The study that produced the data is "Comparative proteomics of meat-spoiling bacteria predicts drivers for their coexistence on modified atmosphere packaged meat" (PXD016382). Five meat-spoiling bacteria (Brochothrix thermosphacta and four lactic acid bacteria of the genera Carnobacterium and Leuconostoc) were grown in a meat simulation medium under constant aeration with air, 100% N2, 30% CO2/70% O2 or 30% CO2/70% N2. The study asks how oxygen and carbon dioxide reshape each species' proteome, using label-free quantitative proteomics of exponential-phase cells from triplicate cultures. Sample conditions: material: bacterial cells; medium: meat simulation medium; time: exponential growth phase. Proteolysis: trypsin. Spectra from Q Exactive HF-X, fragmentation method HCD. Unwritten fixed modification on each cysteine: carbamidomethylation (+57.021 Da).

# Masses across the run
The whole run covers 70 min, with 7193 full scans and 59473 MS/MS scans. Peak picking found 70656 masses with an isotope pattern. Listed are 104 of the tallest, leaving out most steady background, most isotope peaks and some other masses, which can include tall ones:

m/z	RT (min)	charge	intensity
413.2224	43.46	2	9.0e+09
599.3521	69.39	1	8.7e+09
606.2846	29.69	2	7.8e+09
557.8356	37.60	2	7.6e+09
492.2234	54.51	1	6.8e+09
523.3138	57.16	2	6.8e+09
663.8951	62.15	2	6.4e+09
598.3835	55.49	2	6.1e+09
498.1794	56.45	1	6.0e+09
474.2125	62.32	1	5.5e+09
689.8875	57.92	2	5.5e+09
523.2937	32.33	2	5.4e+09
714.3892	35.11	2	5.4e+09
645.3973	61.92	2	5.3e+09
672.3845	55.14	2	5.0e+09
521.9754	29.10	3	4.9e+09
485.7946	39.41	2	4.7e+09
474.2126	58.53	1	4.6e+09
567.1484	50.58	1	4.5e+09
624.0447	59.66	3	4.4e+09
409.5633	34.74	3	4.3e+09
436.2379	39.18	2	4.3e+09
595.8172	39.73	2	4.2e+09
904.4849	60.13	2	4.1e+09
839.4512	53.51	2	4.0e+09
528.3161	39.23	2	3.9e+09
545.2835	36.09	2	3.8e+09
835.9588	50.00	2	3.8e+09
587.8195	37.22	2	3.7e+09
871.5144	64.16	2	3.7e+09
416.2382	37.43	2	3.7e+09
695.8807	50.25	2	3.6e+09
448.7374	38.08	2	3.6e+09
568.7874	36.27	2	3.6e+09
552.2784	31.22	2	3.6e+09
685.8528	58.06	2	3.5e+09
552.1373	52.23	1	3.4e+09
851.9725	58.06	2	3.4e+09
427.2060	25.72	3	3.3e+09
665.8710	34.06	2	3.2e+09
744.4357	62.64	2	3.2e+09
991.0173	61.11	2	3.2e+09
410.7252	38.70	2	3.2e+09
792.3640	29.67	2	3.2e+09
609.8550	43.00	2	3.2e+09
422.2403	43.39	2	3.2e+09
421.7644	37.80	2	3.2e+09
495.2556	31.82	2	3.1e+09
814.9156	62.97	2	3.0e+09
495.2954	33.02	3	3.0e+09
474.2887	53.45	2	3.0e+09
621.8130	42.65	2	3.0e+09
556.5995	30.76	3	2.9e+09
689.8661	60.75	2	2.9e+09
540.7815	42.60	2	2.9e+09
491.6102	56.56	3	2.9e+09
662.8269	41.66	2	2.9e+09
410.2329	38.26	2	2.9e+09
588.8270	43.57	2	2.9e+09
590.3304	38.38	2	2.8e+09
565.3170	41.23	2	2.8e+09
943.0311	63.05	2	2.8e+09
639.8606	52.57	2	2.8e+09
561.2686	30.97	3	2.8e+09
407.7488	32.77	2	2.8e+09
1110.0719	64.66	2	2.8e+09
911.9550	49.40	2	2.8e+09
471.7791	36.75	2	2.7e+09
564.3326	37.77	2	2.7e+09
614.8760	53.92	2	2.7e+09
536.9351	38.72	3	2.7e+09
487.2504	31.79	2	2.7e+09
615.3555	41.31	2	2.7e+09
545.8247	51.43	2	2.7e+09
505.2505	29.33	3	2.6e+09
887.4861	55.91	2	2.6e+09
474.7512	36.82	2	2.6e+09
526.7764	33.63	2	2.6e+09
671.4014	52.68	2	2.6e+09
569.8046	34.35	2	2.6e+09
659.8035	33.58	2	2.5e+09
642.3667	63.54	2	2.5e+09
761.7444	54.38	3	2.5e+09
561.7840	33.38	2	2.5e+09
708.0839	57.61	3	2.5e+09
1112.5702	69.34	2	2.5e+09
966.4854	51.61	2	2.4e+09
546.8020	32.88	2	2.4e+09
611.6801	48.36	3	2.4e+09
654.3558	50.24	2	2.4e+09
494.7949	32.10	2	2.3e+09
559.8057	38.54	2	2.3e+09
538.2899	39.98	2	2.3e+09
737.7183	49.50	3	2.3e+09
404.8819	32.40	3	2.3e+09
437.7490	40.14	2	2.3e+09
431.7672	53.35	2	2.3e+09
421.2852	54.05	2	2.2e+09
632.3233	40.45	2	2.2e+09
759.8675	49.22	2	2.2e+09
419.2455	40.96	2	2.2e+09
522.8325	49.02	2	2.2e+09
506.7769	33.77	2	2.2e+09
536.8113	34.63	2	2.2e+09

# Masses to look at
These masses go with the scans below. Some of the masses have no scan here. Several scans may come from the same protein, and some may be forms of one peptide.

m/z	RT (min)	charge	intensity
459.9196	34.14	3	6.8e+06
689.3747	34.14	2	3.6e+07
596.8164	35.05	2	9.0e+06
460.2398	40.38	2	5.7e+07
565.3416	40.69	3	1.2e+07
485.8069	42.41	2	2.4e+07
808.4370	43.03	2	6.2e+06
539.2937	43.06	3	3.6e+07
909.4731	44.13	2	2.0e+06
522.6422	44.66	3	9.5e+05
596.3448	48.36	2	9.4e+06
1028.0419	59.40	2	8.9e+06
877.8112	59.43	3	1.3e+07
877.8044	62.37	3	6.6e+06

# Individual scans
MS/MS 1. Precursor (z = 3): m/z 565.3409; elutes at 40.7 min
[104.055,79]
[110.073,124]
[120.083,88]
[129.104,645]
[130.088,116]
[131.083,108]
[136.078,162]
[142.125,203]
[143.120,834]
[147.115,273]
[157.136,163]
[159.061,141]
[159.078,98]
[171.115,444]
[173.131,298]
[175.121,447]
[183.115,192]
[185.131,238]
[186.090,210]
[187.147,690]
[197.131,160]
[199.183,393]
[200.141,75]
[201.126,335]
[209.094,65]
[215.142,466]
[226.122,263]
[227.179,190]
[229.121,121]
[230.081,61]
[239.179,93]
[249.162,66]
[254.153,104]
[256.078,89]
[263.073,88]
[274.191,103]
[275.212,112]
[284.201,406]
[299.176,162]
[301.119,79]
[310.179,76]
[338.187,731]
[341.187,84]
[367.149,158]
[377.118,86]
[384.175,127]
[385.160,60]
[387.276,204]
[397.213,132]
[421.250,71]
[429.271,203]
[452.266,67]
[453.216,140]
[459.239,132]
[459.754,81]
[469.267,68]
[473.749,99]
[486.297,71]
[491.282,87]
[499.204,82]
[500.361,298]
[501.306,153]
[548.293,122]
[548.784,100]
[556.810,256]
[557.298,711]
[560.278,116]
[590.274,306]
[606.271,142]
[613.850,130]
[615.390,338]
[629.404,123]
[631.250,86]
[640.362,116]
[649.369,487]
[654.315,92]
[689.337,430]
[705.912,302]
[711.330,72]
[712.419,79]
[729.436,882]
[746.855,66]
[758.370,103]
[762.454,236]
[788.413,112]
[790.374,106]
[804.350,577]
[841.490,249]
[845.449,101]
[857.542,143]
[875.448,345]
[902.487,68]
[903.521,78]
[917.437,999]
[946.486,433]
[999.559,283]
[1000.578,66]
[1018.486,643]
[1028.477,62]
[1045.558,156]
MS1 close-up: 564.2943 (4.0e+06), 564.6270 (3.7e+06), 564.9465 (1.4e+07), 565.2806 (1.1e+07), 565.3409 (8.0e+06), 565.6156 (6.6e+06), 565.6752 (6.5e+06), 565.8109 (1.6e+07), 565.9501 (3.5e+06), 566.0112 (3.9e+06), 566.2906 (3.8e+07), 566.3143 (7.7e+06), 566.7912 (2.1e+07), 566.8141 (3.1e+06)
First choice: GILIANLGTPDKPEKK (confidence 0.90) / GILLANLGTPDKPEKK (confidence 0.10)
Fragment matches under the best match:
  129.104 y1-H2O
  130.088 y1-NH3
  143.120 a2
  147.115 y1
  171.115 b2
  275.212 y2
  284.201 b3
  299.176 internal-IAN
  341.187 internal-PDK
  421.250 y7^2+
  491.282 y9-H2O^2+
  501.306 y4
  613.850 y11^2+
  629.404 y5
  640.362 y12-H2O^2+
  649.369 y12^2+
  705.912 y13^2+
  762.454 y14^2+
  841.490 y7
  999.559 y9
Another precursor seems to contribute: ITIDEYSYK [z=2] - b2 215.142, y2 310.179, y3 397.213, y4 560.278, y6 804.350, y7 917.437, y8 1018.486

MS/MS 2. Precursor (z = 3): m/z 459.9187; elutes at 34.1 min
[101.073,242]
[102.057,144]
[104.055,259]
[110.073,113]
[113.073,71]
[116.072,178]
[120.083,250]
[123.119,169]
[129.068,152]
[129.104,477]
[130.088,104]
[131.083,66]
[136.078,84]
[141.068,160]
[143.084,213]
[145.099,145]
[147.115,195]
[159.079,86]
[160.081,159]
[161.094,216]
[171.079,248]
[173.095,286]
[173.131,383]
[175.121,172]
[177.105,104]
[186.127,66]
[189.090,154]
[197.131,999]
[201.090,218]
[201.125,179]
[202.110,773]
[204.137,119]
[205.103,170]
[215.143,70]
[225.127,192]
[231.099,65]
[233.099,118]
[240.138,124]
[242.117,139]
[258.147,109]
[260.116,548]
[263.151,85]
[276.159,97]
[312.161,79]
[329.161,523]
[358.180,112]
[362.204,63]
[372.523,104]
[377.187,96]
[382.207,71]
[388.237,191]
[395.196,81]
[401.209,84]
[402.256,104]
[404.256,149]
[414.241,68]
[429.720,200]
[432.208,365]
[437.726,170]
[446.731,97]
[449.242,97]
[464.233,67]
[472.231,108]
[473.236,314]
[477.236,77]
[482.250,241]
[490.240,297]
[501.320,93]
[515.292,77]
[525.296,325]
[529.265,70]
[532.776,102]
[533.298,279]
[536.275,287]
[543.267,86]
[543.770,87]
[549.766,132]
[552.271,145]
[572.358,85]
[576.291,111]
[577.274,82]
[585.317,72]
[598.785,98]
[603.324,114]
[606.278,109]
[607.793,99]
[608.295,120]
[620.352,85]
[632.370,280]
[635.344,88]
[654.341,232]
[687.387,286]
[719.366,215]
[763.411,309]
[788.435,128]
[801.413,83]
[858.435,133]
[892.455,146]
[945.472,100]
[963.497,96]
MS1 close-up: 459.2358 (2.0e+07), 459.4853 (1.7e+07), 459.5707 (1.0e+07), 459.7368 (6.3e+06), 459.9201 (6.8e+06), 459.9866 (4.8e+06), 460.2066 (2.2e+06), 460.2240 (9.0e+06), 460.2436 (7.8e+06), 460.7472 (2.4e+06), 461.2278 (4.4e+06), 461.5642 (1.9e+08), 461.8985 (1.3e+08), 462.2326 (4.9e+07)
First choice: GKLDDLTVSSSAGK (confidence 0.90)
Fragment matches:
  129.104 y1-H2O
  130.088 y1-NH3
  147.115 y1
  173.095 y4-NH3^2+
  186.127 b2
  204.137 y2
  225.127 y5^2+
  258.147 y3-NH3
  362.204 y4
  414.241 b4
  449.242 y5
  529.265 b5
  536.275 y6
  543.770 b11-NH3^2+
  635.344 y7
  719.366 y8-NH3
Another precursor seems to contribute: KMTELQGTSGFEHNVR [z=4] - y1 175.121, y3 388.237, b4 490.240, y4 525.296, b5 603.324, y5 654.341, y6 801.413, y7 858.435, y8 945.472

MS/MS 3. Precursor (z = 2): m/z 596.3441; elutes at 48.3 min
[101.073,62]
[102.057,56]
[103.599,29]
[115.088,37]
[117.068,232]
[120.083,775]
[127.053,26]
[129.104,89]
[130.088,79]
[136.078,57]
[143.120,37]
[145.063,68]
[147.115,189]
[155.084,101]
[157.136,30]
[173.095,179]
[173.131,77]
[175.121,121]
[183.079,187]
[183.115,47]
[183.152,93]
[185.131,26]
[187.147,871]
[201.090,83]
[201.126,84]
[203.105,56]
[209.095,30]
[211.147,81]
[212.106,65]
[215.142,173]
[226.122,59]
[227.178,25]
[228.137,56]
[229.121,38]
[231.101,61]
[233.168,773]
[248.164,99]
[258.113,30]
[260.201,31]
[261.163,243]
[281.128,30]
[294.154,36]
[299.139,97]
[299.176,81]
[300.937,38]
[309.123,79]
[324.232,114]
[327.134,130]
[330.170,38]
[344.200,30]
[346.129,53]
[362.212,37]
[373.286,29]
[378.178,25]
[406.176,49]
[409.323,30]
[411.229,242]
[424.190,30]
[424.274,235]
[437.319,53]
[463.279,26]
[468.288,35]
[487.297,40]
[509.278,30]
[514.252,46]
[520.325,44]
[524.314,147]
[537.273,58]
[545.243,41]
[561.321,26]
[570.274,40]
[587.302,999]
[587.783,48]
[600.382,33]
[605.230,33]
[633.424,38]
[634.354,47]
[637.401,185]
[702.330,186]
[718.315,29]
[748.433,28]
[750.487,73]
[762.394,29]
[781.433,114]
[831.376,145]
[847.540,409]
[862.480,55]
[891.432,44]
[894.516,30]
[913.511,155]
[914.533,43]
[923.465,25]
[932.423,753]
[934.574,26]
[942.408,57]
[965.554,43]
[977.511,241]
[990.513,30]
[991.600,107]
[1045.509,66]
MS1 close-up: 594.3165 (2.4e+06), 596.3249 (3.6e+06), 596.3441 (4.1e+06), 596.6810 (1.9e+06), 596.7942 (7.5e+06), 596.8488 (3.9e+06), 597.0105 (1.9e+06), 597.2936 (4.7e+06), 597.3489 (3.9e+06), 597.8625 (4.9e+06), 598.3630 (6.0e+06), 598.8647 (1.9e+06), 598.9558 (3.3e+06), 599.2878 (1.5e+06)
First choice: EAGSPLLIYTK (confidence 0.99)
Fragment matches:
  102.057 a1
  129.104 y1-H2O
  130.088 y1-NH3
  136.078 immonium Y
  147.115 y1
  173.095 a2
  183.079 b2-H2O
  201.090 b2
  248.164 y2
  258.113 b3
  324.232 internal-PLL
  327.134 b4-H2O
  411.229 y3
  424.190 b5-H2O
  424.274 y7^2+
  437.319 internal-PLLI
  487.297 y9-H2O^2+
  524.314 y4
  537.273 b6-H2O
  600.382 internal-PLLIY
  637.401 y5
  750.487 y6
  847.540 y7
  934.574 y8
  991.600 y9
Another precursor seems to contribute: FLTEDPWER [z=2] - y1 175.121, b2 261.163, b3 362.212, y4 587.302, y5 702.330, y6 831.376, y7 932.423, y8 1045.509

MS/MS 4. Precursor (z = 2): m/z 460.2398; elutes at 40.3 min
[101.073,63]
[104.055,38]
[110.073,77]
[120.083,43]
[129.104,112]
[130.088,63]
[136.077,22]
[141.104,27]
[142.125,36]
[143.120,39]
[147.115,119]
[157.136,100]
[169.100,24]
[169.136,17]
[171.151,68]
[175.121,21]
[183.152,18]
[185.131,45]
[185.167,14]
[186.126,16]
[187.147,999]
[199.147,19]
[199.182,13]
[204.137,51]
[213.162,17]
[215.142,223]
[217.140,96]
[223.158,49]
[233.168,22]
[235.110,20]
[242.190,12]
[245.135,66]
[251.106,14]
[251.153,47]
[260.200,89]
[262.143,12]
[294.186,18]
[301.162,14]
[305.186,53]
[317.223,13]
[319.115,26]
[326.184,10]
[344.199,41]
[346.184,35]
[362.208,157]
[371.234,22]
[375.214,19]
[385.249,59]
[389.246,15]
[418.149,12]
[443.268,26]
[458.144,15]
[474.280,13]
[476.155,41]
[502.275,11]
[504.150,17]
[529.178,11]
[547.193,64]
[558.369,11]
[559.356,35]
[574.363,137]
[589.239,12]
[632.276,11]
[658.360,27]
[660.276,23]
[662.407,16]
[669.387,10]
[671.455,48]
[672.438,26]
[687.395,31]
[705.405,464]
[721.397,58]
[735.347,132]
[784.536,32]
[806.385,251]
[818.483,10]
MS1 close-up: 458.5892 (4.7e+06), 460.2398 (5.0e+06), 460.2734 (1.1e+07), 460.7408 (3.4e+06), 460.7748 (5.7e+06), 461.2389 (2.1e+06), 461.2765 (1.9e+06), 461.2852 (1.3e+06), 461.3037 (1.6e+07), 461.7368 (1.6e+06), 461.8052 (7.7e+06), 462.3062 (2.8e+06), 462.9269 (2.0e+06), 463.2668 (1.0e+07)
First choice: AIECGEIK (confidence 0.60) / something unlisted (confidence 0.40)
Fragment matches:
  129.104 y1-H2O
  130.088 y1-NH3
  147.115 y1
  157.136 a2
  185.131 b2
  242.190 y2-H2O
  260.200 y2
  371.234 y3-H2O
  389.246 y3
  632.276 a6
  660.276 b6
  735.347 y6

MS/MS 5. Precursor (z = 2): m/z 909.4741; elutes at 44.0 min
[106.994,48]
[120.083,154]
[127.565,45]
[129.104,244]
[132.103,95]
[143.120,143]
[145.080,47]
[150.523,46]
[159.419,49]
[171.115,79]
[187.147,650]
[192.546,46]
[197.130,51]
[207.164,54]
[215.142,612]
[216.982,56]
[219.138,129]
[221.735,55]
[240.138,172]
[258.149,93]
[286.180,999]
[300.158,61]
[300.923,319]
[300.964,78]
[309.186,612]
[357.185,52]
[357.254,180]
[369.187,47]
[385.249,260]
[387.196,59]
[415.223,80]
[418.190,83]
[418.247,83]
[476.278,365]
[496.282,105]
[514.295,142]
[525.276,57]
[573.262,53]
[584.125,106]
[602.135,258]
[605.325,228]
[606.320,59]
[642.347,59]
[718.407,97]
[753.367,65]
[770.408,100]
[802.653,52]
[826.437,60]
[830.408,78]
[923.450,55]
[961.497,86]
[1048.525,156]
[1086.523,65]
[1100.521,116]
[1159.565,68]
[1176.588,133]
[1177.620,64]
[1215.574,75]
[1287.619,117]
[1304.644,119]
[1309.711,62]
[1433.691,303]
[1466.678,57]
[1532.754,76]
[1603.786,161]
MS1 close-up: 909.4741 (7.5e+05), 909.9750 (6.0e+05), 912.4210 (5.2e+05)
First choice: TLAVEQQSNEIEKESL (confidence 0.99)
Fragment matches:
  132.103 y1
  143.120 internal-AV-CO
  171.115 internal-AV
  187.147 a2
  197.130 b2-H2O
  215.142 b2
  219.138 y2
  240.138 internal-EK-H2O
  258.149 internal-EK
  286.180 b3
  300.158 internal-AVE
  357.254 a4
  385.249 b4
  476.278 y4
  496.282 b5-H2O
  514.295 b5
  605.325 y5
  642.347 b6
  718.407 y6
  770.408 b7
  961.497 y8
  1048.525 y9
  1100.521 b10
  1159.565 y10-NH3
  1176.588 y10
  1287.619 y11-NH3
  1304.644 y11
  1433.691 y12
  1532.754 y13
  1603.786 y14

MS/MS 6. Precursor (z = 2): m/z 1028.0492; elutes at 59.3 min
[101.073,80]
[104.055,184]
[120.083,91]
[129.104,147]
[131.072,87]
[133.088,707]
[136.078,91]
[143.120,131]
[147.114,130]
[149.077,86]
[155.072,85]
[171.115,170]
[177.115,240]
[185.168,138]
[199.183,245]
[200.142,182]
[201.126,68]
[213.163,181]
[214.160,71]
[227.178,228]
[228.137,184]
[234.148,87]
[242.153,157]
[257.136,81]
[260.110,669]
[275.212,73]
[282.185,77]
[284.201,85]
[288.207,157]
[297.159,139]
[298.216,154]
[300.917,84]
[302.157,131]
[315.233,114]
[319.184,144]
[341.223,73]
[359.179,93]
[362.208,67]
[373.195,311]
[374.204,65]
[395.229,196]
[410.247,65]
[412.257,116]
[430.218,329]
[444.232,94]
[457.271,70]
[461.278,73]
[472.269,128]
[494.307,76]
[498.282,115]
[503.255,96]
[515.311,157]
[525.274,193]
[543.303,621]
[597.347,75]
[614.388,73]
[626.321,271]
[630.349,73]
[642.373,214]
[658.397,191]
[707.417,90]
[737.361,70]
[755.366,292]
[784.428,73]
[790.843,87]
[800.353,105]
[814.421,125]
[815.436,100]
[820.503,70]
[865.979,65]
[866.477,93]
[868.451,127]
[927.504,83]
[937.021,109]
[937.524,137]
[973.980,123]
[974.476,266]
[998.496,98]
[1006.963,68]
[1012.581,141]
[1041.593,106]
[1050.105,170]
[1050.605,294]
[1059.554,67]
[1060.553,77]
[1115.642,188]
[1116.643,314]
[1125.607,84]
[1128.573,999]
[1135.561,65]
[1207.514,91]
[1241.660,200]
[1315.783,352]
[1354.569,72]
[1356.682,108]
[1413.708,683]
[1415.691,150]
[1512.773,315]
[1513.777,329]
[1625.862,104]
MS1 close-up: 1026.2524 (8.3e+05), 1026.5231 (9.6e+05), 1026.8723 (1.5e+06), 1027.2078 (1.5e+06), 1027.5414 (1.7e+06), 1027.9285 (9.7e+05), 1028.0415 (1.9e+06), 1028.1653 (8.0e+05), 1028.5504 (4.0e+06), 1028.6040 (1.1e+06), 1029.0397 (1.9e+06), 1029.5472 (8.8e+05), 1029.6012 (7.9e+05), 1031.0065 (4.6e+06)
First choice: AVMQLVGDIPYIETYQSK (confidence 0.45) / AVMQLVGDLPYIETYQSK (confidence 0.45)
Fragment matches under the best match:
  101.073 immonium Q
  104.055 immonium M
  129.104 y1-H2O
  136.078 immonium Y
  143.120 a2
  147.114 y1
  171.115 b2
  234.148 y2
  302.157 b3
  341.223 internal-QLV
  359.179 internal-VMQ
  362.208 y3
  373.195 internal-MQL
  430.218 b4
  503.255 internal-PYIE
  515.311 a5
  525.274 y4
  543.303 b5
  626.321 y5
  642.373 b6
  737.361 y6-H2O
  755.366 y6
  814.421 b8
  868.451 y7
  927.504 b9
  1128.573 y9
  1241.660 y10
  1356.682 y11
  1413.708 y12
  1512.773 y13
  1513.777 b14-NH3
  1625.862 y14

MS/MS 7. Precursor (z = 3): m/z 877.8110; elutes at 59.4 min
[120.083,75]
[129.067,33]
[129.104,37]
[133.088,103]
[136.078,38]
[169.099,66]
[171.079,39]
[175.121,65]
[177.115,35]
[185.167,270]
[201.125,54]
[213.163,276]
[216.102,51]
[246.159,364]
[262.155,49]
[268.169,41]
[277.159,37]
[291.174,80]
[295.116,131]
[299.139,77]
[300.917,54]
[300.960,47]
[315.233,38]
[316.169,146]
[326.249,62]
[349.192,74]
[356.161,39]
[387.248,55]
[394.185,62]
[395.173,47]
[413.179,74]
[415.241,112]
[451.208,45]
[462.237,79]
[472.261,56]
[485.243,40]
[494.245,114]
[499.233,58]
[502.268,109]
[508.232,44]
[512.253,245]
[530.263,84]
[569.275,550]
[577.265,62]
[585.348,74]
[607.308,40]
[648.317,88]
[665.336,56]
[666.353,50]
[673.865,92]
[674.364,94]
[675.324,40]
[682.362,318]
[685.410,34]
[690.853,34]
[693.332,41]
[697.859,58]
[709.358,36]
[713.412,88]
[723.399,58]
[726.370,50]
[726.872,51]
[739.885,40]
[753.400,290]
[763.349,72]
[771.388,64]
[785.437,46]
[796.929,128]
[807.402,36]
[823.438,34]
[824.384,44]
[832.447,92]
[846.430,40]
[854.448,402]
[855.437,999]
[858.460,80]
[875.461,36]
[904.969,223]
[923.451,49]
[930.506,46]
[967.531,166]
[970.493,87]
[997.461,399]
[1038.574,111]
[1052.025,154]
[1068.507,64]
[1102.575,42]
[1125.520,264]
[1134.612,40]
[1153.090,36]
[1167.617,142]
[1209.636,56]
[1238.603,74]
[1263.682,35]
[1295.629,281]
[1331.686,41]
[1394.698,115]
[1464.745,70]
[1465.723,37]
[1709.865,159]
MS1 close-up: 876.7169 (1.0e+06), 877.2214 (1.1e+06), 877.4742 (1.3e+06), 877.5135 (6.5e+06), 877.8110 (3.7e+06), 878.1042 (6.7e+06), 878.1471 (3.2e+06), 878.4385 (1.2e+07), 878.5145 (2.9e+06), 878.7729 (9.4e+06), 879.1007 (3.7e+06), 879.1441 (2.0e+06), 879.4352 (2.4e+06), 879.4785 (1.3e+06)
First choice: LVLTTNNGHIAETVEALTALGYSSR selected as M+1 (confidence 0.99)
Fragment matches:
  136.078 immonium Y
  175.121 y1
  185.167 a2
  213.163 b2
  262.155 y2
  326.249 b3
  494.245 y4-H2O
  512.253 y4
  569.275 y5
  665.336 y6-NH3
  673.865 b13-H2O^2+
  674.364 b13-NH3^2+
  682.362 y6
  723.399 b14-H2O^2+
  739.885 y14-H2O^2+
  753.400 y7
  796.929 b15^2+
  823.438 b16-H2O^2+
  832.447 b16^2+
  854.448 y8
  930.506 b18-H2O^2+
  967.531 y9
  1038.574 y10
  1102.575 y21^2+
  1153.090 y22^2+
  1167.617 y11
  1209.636 y23^2+
  1263.682 b12

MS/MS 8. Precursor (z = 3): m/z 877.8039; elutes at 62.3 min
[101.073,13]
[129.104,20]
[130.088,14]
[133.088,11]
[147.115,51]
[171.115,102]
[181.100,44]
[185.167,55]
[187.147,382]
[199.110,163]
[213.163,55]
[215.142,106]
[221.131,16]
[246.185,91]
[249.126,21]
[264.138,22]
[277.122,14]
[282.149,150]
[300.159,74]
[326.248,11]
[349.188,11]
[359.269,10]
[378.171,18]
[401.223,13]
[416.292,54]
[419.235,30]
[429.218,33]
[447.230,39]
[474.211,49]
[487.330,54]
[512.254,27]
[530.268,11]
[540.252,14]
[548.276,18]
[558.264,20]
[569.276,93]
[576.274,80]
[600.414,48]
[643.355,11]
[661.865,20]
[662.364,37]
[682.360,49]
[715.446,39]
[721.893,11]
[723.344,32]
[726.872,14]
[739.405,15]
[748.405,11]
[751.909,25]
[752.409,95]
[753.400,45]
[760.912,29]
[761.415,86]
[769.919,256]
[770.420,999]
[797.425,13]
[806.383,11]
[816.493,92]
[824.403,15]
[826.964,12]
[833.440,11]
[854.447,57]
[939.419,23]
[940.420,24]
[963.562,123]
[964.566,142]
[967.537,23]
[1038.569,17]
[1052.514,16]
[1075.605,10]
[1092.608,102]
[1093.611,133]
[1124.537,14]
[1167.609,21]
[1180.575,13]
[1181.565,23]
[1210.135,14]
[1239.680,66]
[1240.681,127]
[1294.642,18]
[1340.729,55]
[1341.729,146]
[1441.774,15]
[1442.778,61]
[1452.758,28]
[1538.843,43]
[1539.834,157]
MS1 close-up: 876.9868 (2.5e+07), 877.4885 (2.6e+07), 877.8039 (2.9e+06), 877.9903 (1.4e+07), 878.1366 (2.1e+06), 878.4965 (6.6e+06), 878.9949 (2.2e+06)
First choice: LVLTTNN(deam)GHIAETVEALTALGYSSR (confidence 0.60) / LVLTTN(deam)NGHIAETVEALTALGYSSR (confidence 0.10) / something unlisted (confidence 0.30)
Fragment matches under the best match:
  185.167 a2
  213.163 b2
  326.248 b3
  349.188 y3
  512.254 y4
  569.276 y5
  682.360 y6
  739.405 b7-H2O
  753.400 y7
  797.425 b15^2+
  854.447 y8
  967.537 y9
  1038.569 y10
  1167.609 y11
  1210.135 y23^2+

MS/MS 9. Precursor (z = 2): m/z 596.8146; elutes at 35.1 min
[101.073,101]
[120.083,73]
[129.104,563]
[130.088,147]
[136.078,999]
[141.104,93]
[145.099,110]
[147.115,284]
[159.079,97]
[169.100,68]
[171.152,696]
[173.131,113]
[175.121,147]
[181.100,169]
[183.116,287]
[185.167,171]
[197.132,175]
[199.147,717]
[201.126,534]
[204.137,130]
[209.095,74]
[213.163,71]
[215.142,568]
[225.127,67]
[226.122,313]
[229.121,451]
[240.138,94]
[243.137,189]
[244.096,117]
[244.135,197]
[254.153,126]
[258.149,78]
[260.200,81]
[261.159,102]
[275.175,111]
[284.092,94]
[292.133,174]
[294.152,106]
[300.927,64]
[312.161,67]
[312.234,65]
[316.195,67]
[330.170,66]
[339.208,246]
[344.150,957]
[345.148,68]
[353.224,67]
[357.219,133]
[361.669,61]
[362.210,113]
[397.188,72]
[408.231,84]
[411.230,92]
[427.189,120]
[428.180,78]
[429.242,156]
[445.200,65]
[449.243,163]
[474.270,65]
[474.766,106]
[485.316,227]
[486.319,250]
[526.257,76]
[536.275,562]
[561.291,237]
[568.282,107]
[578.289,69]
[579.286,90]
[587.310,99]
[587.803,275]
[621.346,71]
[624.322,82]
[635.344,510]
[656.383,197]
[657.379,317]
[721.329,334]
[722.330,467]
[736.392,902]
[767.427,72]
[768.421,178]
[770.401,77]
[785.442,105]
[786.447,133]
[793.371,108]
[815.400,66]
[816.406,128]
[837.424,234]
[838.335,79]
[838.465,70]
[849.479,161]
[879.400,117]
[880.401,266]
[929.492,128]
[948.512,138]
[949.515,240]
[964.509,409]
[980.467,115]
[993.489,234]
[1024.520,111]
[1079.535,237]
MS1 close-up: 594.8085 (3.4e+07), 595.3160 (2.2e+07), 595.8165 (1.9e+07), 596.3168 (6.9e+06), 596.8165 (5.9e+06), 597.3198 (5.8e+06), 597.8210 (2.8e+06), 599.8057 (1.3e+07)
Compared with scan 2, this peptide measures about 185.12 Da lighter. The peaks in common include that scan's y1, y2, y4, y5, y6 and y7. Shifted by that mass: that scan's b4 to 229.121 (b2 here), b5 to 344.150 (b3 here).
First choice: LDDLTVSSSAGK (confidence 0.99)
Fragment matches:
  129.104 y1-H2O
  130.088 y1-NH3
  147.115 y1
  201.126 a2
  204.137 y2
  229.121 b2
  258.149 y3-NH3
  275.175 y3
  312.161 internal-DLT-H2O
  330.170 internal-DLT
  344.150 b3
  362.210 y4
  429.242 internal-DLTV
  445.200 internal-DDLT
  449.243 y5
  536.275 y6
  635.344 y7
  736.392 y8
  849.479 y9
  964.509 y10
  1079.535 y11

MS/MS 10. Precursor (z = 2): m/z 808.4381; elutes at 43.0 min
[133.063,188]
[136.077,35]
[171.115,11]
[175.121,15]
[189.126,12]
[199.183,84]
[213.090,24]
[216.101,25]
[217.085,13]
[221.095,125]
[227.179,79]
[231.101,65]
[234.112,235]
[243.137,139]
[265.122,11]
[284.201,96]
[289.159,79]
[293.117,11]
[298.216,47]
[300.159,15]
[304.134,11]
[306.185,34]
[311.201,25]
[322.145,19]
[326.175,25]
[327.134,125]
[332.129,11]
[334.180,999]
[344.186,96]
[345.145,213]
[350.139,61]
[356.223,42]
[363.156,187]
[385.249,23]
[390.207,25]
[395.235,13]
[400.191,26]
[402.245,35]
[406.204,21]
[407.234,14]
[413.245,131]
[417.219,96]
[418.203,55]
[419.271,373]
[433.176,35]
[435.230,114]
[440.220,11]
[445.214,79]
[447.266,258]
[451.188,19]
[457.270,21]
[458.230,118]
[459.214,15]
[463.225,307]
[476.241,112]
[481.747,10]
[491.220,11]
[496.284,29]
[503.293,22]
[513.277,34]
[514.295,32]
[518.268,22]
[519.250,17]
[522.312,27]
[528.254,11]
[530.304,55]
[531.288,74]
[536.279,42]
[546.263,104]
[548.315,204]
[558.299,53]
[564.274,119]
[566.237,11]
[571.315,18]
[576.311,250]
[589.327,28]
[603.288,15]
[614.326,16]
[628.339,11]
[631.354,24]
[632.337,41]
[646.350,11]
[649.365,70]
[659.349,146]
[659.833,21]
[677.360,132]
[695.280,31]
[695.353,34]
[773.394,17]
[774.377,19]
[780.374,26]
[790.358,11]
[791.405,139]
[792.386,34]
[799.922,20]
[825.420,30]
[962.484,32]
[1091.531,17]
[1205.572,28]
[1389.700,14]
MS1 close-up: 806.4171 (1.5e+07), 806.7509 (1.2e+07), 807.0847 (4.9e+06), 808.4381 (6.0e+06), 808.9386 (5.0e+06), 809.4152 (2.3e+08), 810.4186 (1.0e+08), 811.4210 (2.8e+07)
First choice: LIALNEHSTDAYLR (confidence 0.90)
Fragment matches:
  136.077 immonium Y
  175.121 y1
  199.183 a2
  227.179 b2
  298.216 b3
  481.747 y8^2+
  522.312 y4
  546.263 y9^2+
  603.288 y10^2+
  659.833 y11^2+
  695.353 y12^2+
  799.922 prec-NH3^2+
  825.420 y7
  962.484 y8
  1091.531 y9
  1205.572 y10
  1389.700 y12

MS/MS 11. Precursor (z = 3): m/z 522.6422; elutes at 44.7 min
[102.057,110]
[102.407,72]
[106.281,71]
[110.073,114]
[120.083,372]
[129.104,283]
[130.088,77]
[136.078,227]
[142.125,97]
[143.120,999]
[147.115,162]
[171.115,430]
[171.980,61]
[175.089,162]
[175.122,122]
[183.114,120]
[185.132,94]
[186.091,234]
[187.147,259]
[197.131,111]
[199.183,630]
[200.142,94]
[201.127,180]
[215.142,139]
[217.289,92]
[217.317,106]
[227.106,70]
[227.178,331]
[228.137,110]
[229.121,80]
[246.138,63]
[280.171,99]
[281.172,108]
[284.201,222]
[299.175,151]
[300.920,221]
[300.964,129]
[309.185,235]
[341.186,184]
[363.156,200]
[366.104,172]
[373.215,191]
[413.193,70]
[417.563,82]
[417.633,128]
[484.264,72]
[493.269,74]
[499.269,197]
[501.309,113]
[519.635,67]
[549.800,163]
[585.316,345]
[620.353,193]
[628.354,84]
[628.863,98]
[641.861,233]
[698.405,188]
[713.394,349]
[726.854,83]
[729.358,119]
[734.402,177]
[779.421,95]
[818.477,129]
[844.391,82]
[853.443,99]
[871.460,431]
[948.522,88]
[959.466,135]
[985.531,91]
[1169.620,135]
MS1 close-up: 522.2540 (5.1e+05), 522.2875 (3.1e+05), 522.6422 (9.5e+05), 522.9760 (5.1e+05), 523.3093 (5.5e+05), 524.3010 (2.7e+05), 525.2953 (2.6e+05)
Compared with scan 1, the neutral mass is about 128.10 Da lighter. Recurring here: that scan's b2, b3 and y1. Moved by the same mass, divided by the ion's charge: that scan's y4 to 373.215 (y3 here), y5 to 501.309 (y4 here), y7 to 713.394 (y6 here), y9 to 871.460 (y8 here), y11^2+ to 549.800 (y10^2+ here).
First choice: GILIANLGTPDKPEK (confidence 0.90) / GILLANLGTPDKPEK (confidence 0.10)
Fragment matches under the best match:
  102.057 immonium E
  129.104 y1-H2O
  130.088 y1-NH3
  143.120 a2
  147.115 y1
  171.115 b2
  284.201 b3
  299.175 internal-IAN
  341.186 internal-PDK
  373.215 y3
  484.264 y9-NH3^2+
  501.309 y4
  549.800 y10^2+
  585.316 y11^2+
  641.861 y12^2+
  698.405 y13^2+
  713.394 y6
  853.443 y8-H2O
  871.460 y8
  1169.620 y11

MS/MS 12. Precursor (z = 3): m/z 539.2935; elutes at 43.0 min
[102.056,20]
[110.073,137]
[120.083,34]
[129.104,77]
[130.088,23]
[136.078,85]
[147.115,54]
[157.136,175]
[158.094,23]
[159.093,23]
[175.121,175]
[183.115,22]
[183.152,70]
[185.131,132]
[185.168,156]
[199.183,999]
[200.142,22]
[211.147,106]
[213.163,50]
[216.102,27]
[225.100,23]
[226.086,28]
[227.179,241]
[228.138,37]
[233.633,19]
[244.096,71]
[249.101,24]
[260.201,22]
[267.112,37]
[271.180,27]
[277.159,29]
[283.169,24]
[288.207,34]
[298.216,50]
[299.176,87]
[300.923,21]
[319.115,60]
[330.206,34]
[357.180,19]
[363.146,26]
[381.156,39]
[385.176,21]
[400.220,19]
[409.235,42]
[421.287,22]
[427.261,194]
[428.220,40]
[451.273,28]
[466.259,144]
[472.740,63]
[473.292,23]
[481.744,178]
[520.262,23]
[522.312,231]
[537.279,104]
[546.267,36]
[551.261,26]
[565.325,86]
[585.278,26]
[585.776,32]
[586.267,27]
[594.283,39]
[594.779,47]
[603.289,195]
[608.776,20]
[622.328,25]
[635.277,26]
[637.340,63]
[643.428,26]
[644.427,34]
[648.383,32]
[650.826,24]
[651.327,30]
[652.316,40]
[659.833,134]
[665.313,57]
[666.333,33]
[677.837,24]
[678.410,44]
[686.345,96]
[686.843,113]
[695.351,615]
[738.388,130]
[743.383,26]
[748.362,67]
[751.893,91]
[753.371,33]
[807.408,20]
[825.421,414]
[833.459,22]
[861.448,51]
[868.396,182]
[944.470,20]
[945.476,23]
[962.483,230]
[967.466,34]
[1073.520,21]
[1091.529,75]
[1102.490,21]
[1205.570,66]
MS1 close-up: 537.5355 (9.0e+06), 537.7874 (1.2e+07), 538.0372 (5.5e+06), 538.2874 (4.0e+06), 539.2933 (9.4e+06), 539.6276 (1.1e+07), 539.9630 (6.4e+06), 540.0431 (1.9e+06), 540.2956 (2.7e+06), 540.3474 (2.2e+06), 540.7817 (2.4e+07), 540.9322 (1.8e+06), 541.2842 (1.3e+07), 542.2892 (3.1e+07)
Same neutral mass as scan 10, at another charge and at about the same time. Shared peaks include that scan's y8, y8^2+, y9, y9^2+, y10, y10^2+, y11^2+ and y12^2+.
First choice: LIALNEHSTDAYLR (confidence 0.99)
Fragment matches:
  102.056 immonium E
  110.073 immonium H
  136.078 immonium Y
  157.136 internal-IA-CO
  158.094 y1-NH3
  175.121 y1
  185.131 internal-IA
  199.183 a2
  200.142 internal-LN-CO
  216.102 internal-NE-CO
  225.100 internal-HS
  226.086 internal-NE-H2O
  227.179 b2
  228.138 internal-LN
  244.096 internal-NE
  249.101 internal-EH-H2O
  267.112 internal-EH
  271.180 y2-NH3
  277.159 internal-YL
  288.207 y2
  298.216 b3
  299.176 internal-ALN
  357.180 internal-LNE
  363.146 internal-NEH-H2O
  381.156 internal-NEH
  428.220 internal-ALNE
  451.273 y3
  472.740 y8-H2O^2+
  481.744 y8^2+
  522.312 y4
  546.267 y9^2+
  594.283 y10-H2O^2+
  594.779 y10-NH3^2+
  603.289 y10^2+
  637.340 y5
  650.826 y11-H2O^2+
  651.327 y11-H2O^2+ 13C
  659.833 y11^2+
  686.345 y12-H2O^2+
  686.843 y12-NH3^2+
  695.351 y12^2+
  738.388 y6
  743.383 y13-NH3^2+
  751.893 y13^2+
  807.408 y7-H2O
  825.421 y7
  944.470 y8-H2O
  945.476 y8-H2O 13C
  962.483 y8
  1073.520 y9-H2O
  1091.529 y9
  1205.570 y10

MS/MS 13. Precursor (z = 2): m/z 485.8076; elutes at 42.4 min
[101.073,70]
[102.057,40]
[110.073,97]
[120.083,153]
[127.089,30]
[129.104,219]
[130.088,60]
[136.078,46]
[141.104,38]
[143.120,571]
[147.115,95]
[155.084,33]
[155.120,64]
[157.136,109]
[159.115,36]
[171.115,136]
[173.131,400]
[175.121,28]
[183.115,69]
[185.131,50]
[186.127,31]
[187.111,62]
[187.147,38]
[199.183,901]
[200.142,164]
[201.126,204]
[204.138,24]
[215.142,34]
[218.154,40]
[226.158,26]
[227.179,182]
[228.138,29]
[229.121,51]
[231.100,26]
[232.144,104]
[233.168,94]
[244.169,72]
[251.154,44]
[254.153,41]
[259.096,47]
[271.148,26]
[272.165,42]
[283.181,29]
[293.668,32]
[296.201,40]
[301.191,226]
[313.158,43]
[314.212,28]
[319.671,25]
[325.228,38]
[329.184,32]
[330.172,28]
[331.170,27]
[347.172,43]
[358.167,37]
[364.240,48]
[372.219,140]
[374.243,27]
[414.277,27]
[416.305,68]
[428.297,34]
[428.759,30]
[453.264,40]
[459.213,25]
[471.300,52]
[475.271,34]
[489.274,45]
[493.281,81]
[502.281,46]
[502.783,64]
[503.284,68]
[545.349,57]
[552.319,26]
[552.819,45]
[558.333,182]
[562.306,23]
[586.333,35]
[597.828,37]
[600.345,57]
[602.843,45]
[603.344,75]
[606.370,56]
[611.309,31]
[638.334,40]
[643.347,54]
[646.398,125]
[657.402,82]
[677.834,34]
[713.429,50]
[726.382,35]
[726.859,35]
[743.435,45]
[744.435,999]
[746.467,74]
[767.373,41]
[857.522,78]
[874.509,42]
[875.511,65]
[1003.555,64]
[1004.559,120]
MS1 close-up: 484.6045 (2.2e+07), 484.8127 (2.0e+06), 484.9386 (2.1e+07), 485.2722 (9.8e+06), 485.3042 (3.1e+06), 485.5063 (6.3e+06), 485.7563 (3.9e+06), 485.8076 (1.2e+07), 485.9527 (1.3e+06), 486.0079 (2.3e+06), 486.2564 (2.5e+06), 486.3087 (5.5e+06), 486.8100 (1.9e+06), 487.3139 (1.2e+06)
First choice: LISVSGIGPK (confidence 0.99)
Fragment matches:
  129.104 y1-H2O
  130.088 y1-NH3
  147.115 y1
  199.183 a2
  226.158 y2-H2O
  227.179 b2
  228.138 internal-GIG
  244.169 y2
  283.181 y3-H2O
  296.201 b3-H2O
  301.191 y3
  314.212 b3
  414.277 y4
  471.300 y5
  558.333 y6
  657.402 y7
  744.435 y8
  857.522 y9

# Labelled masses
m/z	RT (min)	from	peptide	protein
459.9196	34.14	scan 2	GKLDDLTVSSSAGK	ruvA
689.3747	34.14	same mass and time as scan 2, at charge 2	GKLDDLTVSSSAGK	ruvA
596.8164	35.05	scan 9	LDDLTVSSSAGK	ruvA
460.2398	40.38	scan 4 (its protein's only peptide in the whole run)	AIECGEIK (uncertain)	citF, if the peptide is right (rests on one peptide)
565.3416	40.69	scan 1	GILIANLGTPDKPEKK	cpfC
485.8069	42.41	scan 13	LISVSGIGPK	ruvA
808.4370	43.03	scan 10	LIALNEHSTDAYLR	ruvA
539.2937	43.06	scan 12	LIALNEHSTDAYLR	ruvA
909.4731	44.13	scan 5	TLAVEQQSNEIEKESL	cpfC
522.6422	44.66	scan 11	GILIANLGTPDKPEK	cpfC
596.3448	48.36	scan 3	EAGSPLLIYTK	cpfC
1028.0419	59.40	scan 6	AVMQLVGDIPYIETYQSK (I or L uncertain)	cpfC
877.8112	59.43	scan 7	LVLTTNNGHIAETVEALTALGYSSR selected as M+1	ruvA
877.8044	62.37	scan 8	LVLTTNN(deam)GHIAETVEALTALGYSSR (uncertain)	ruvA, if the peptide is right

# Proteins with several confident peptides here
- Scans 1, 3, 5, 6 and 11: 5 peptides of Coproporphyrin III ferrochelatase (cpfC, A0A7Z8CZZ4). These scans cover residues 9-24, 73-83, 218-235 and 313-328 of its 328 residues.
- Scans 2, 7, 9, 10, 12 and 13: 5 peptides of Holliday junction branch migration complex subunit RuvA (ruvA, A0A2R8A208). These scans cover residues 74-83, 129-142, 149-173 and 182-195 of its 204 residues. Scan 8 may belong here too.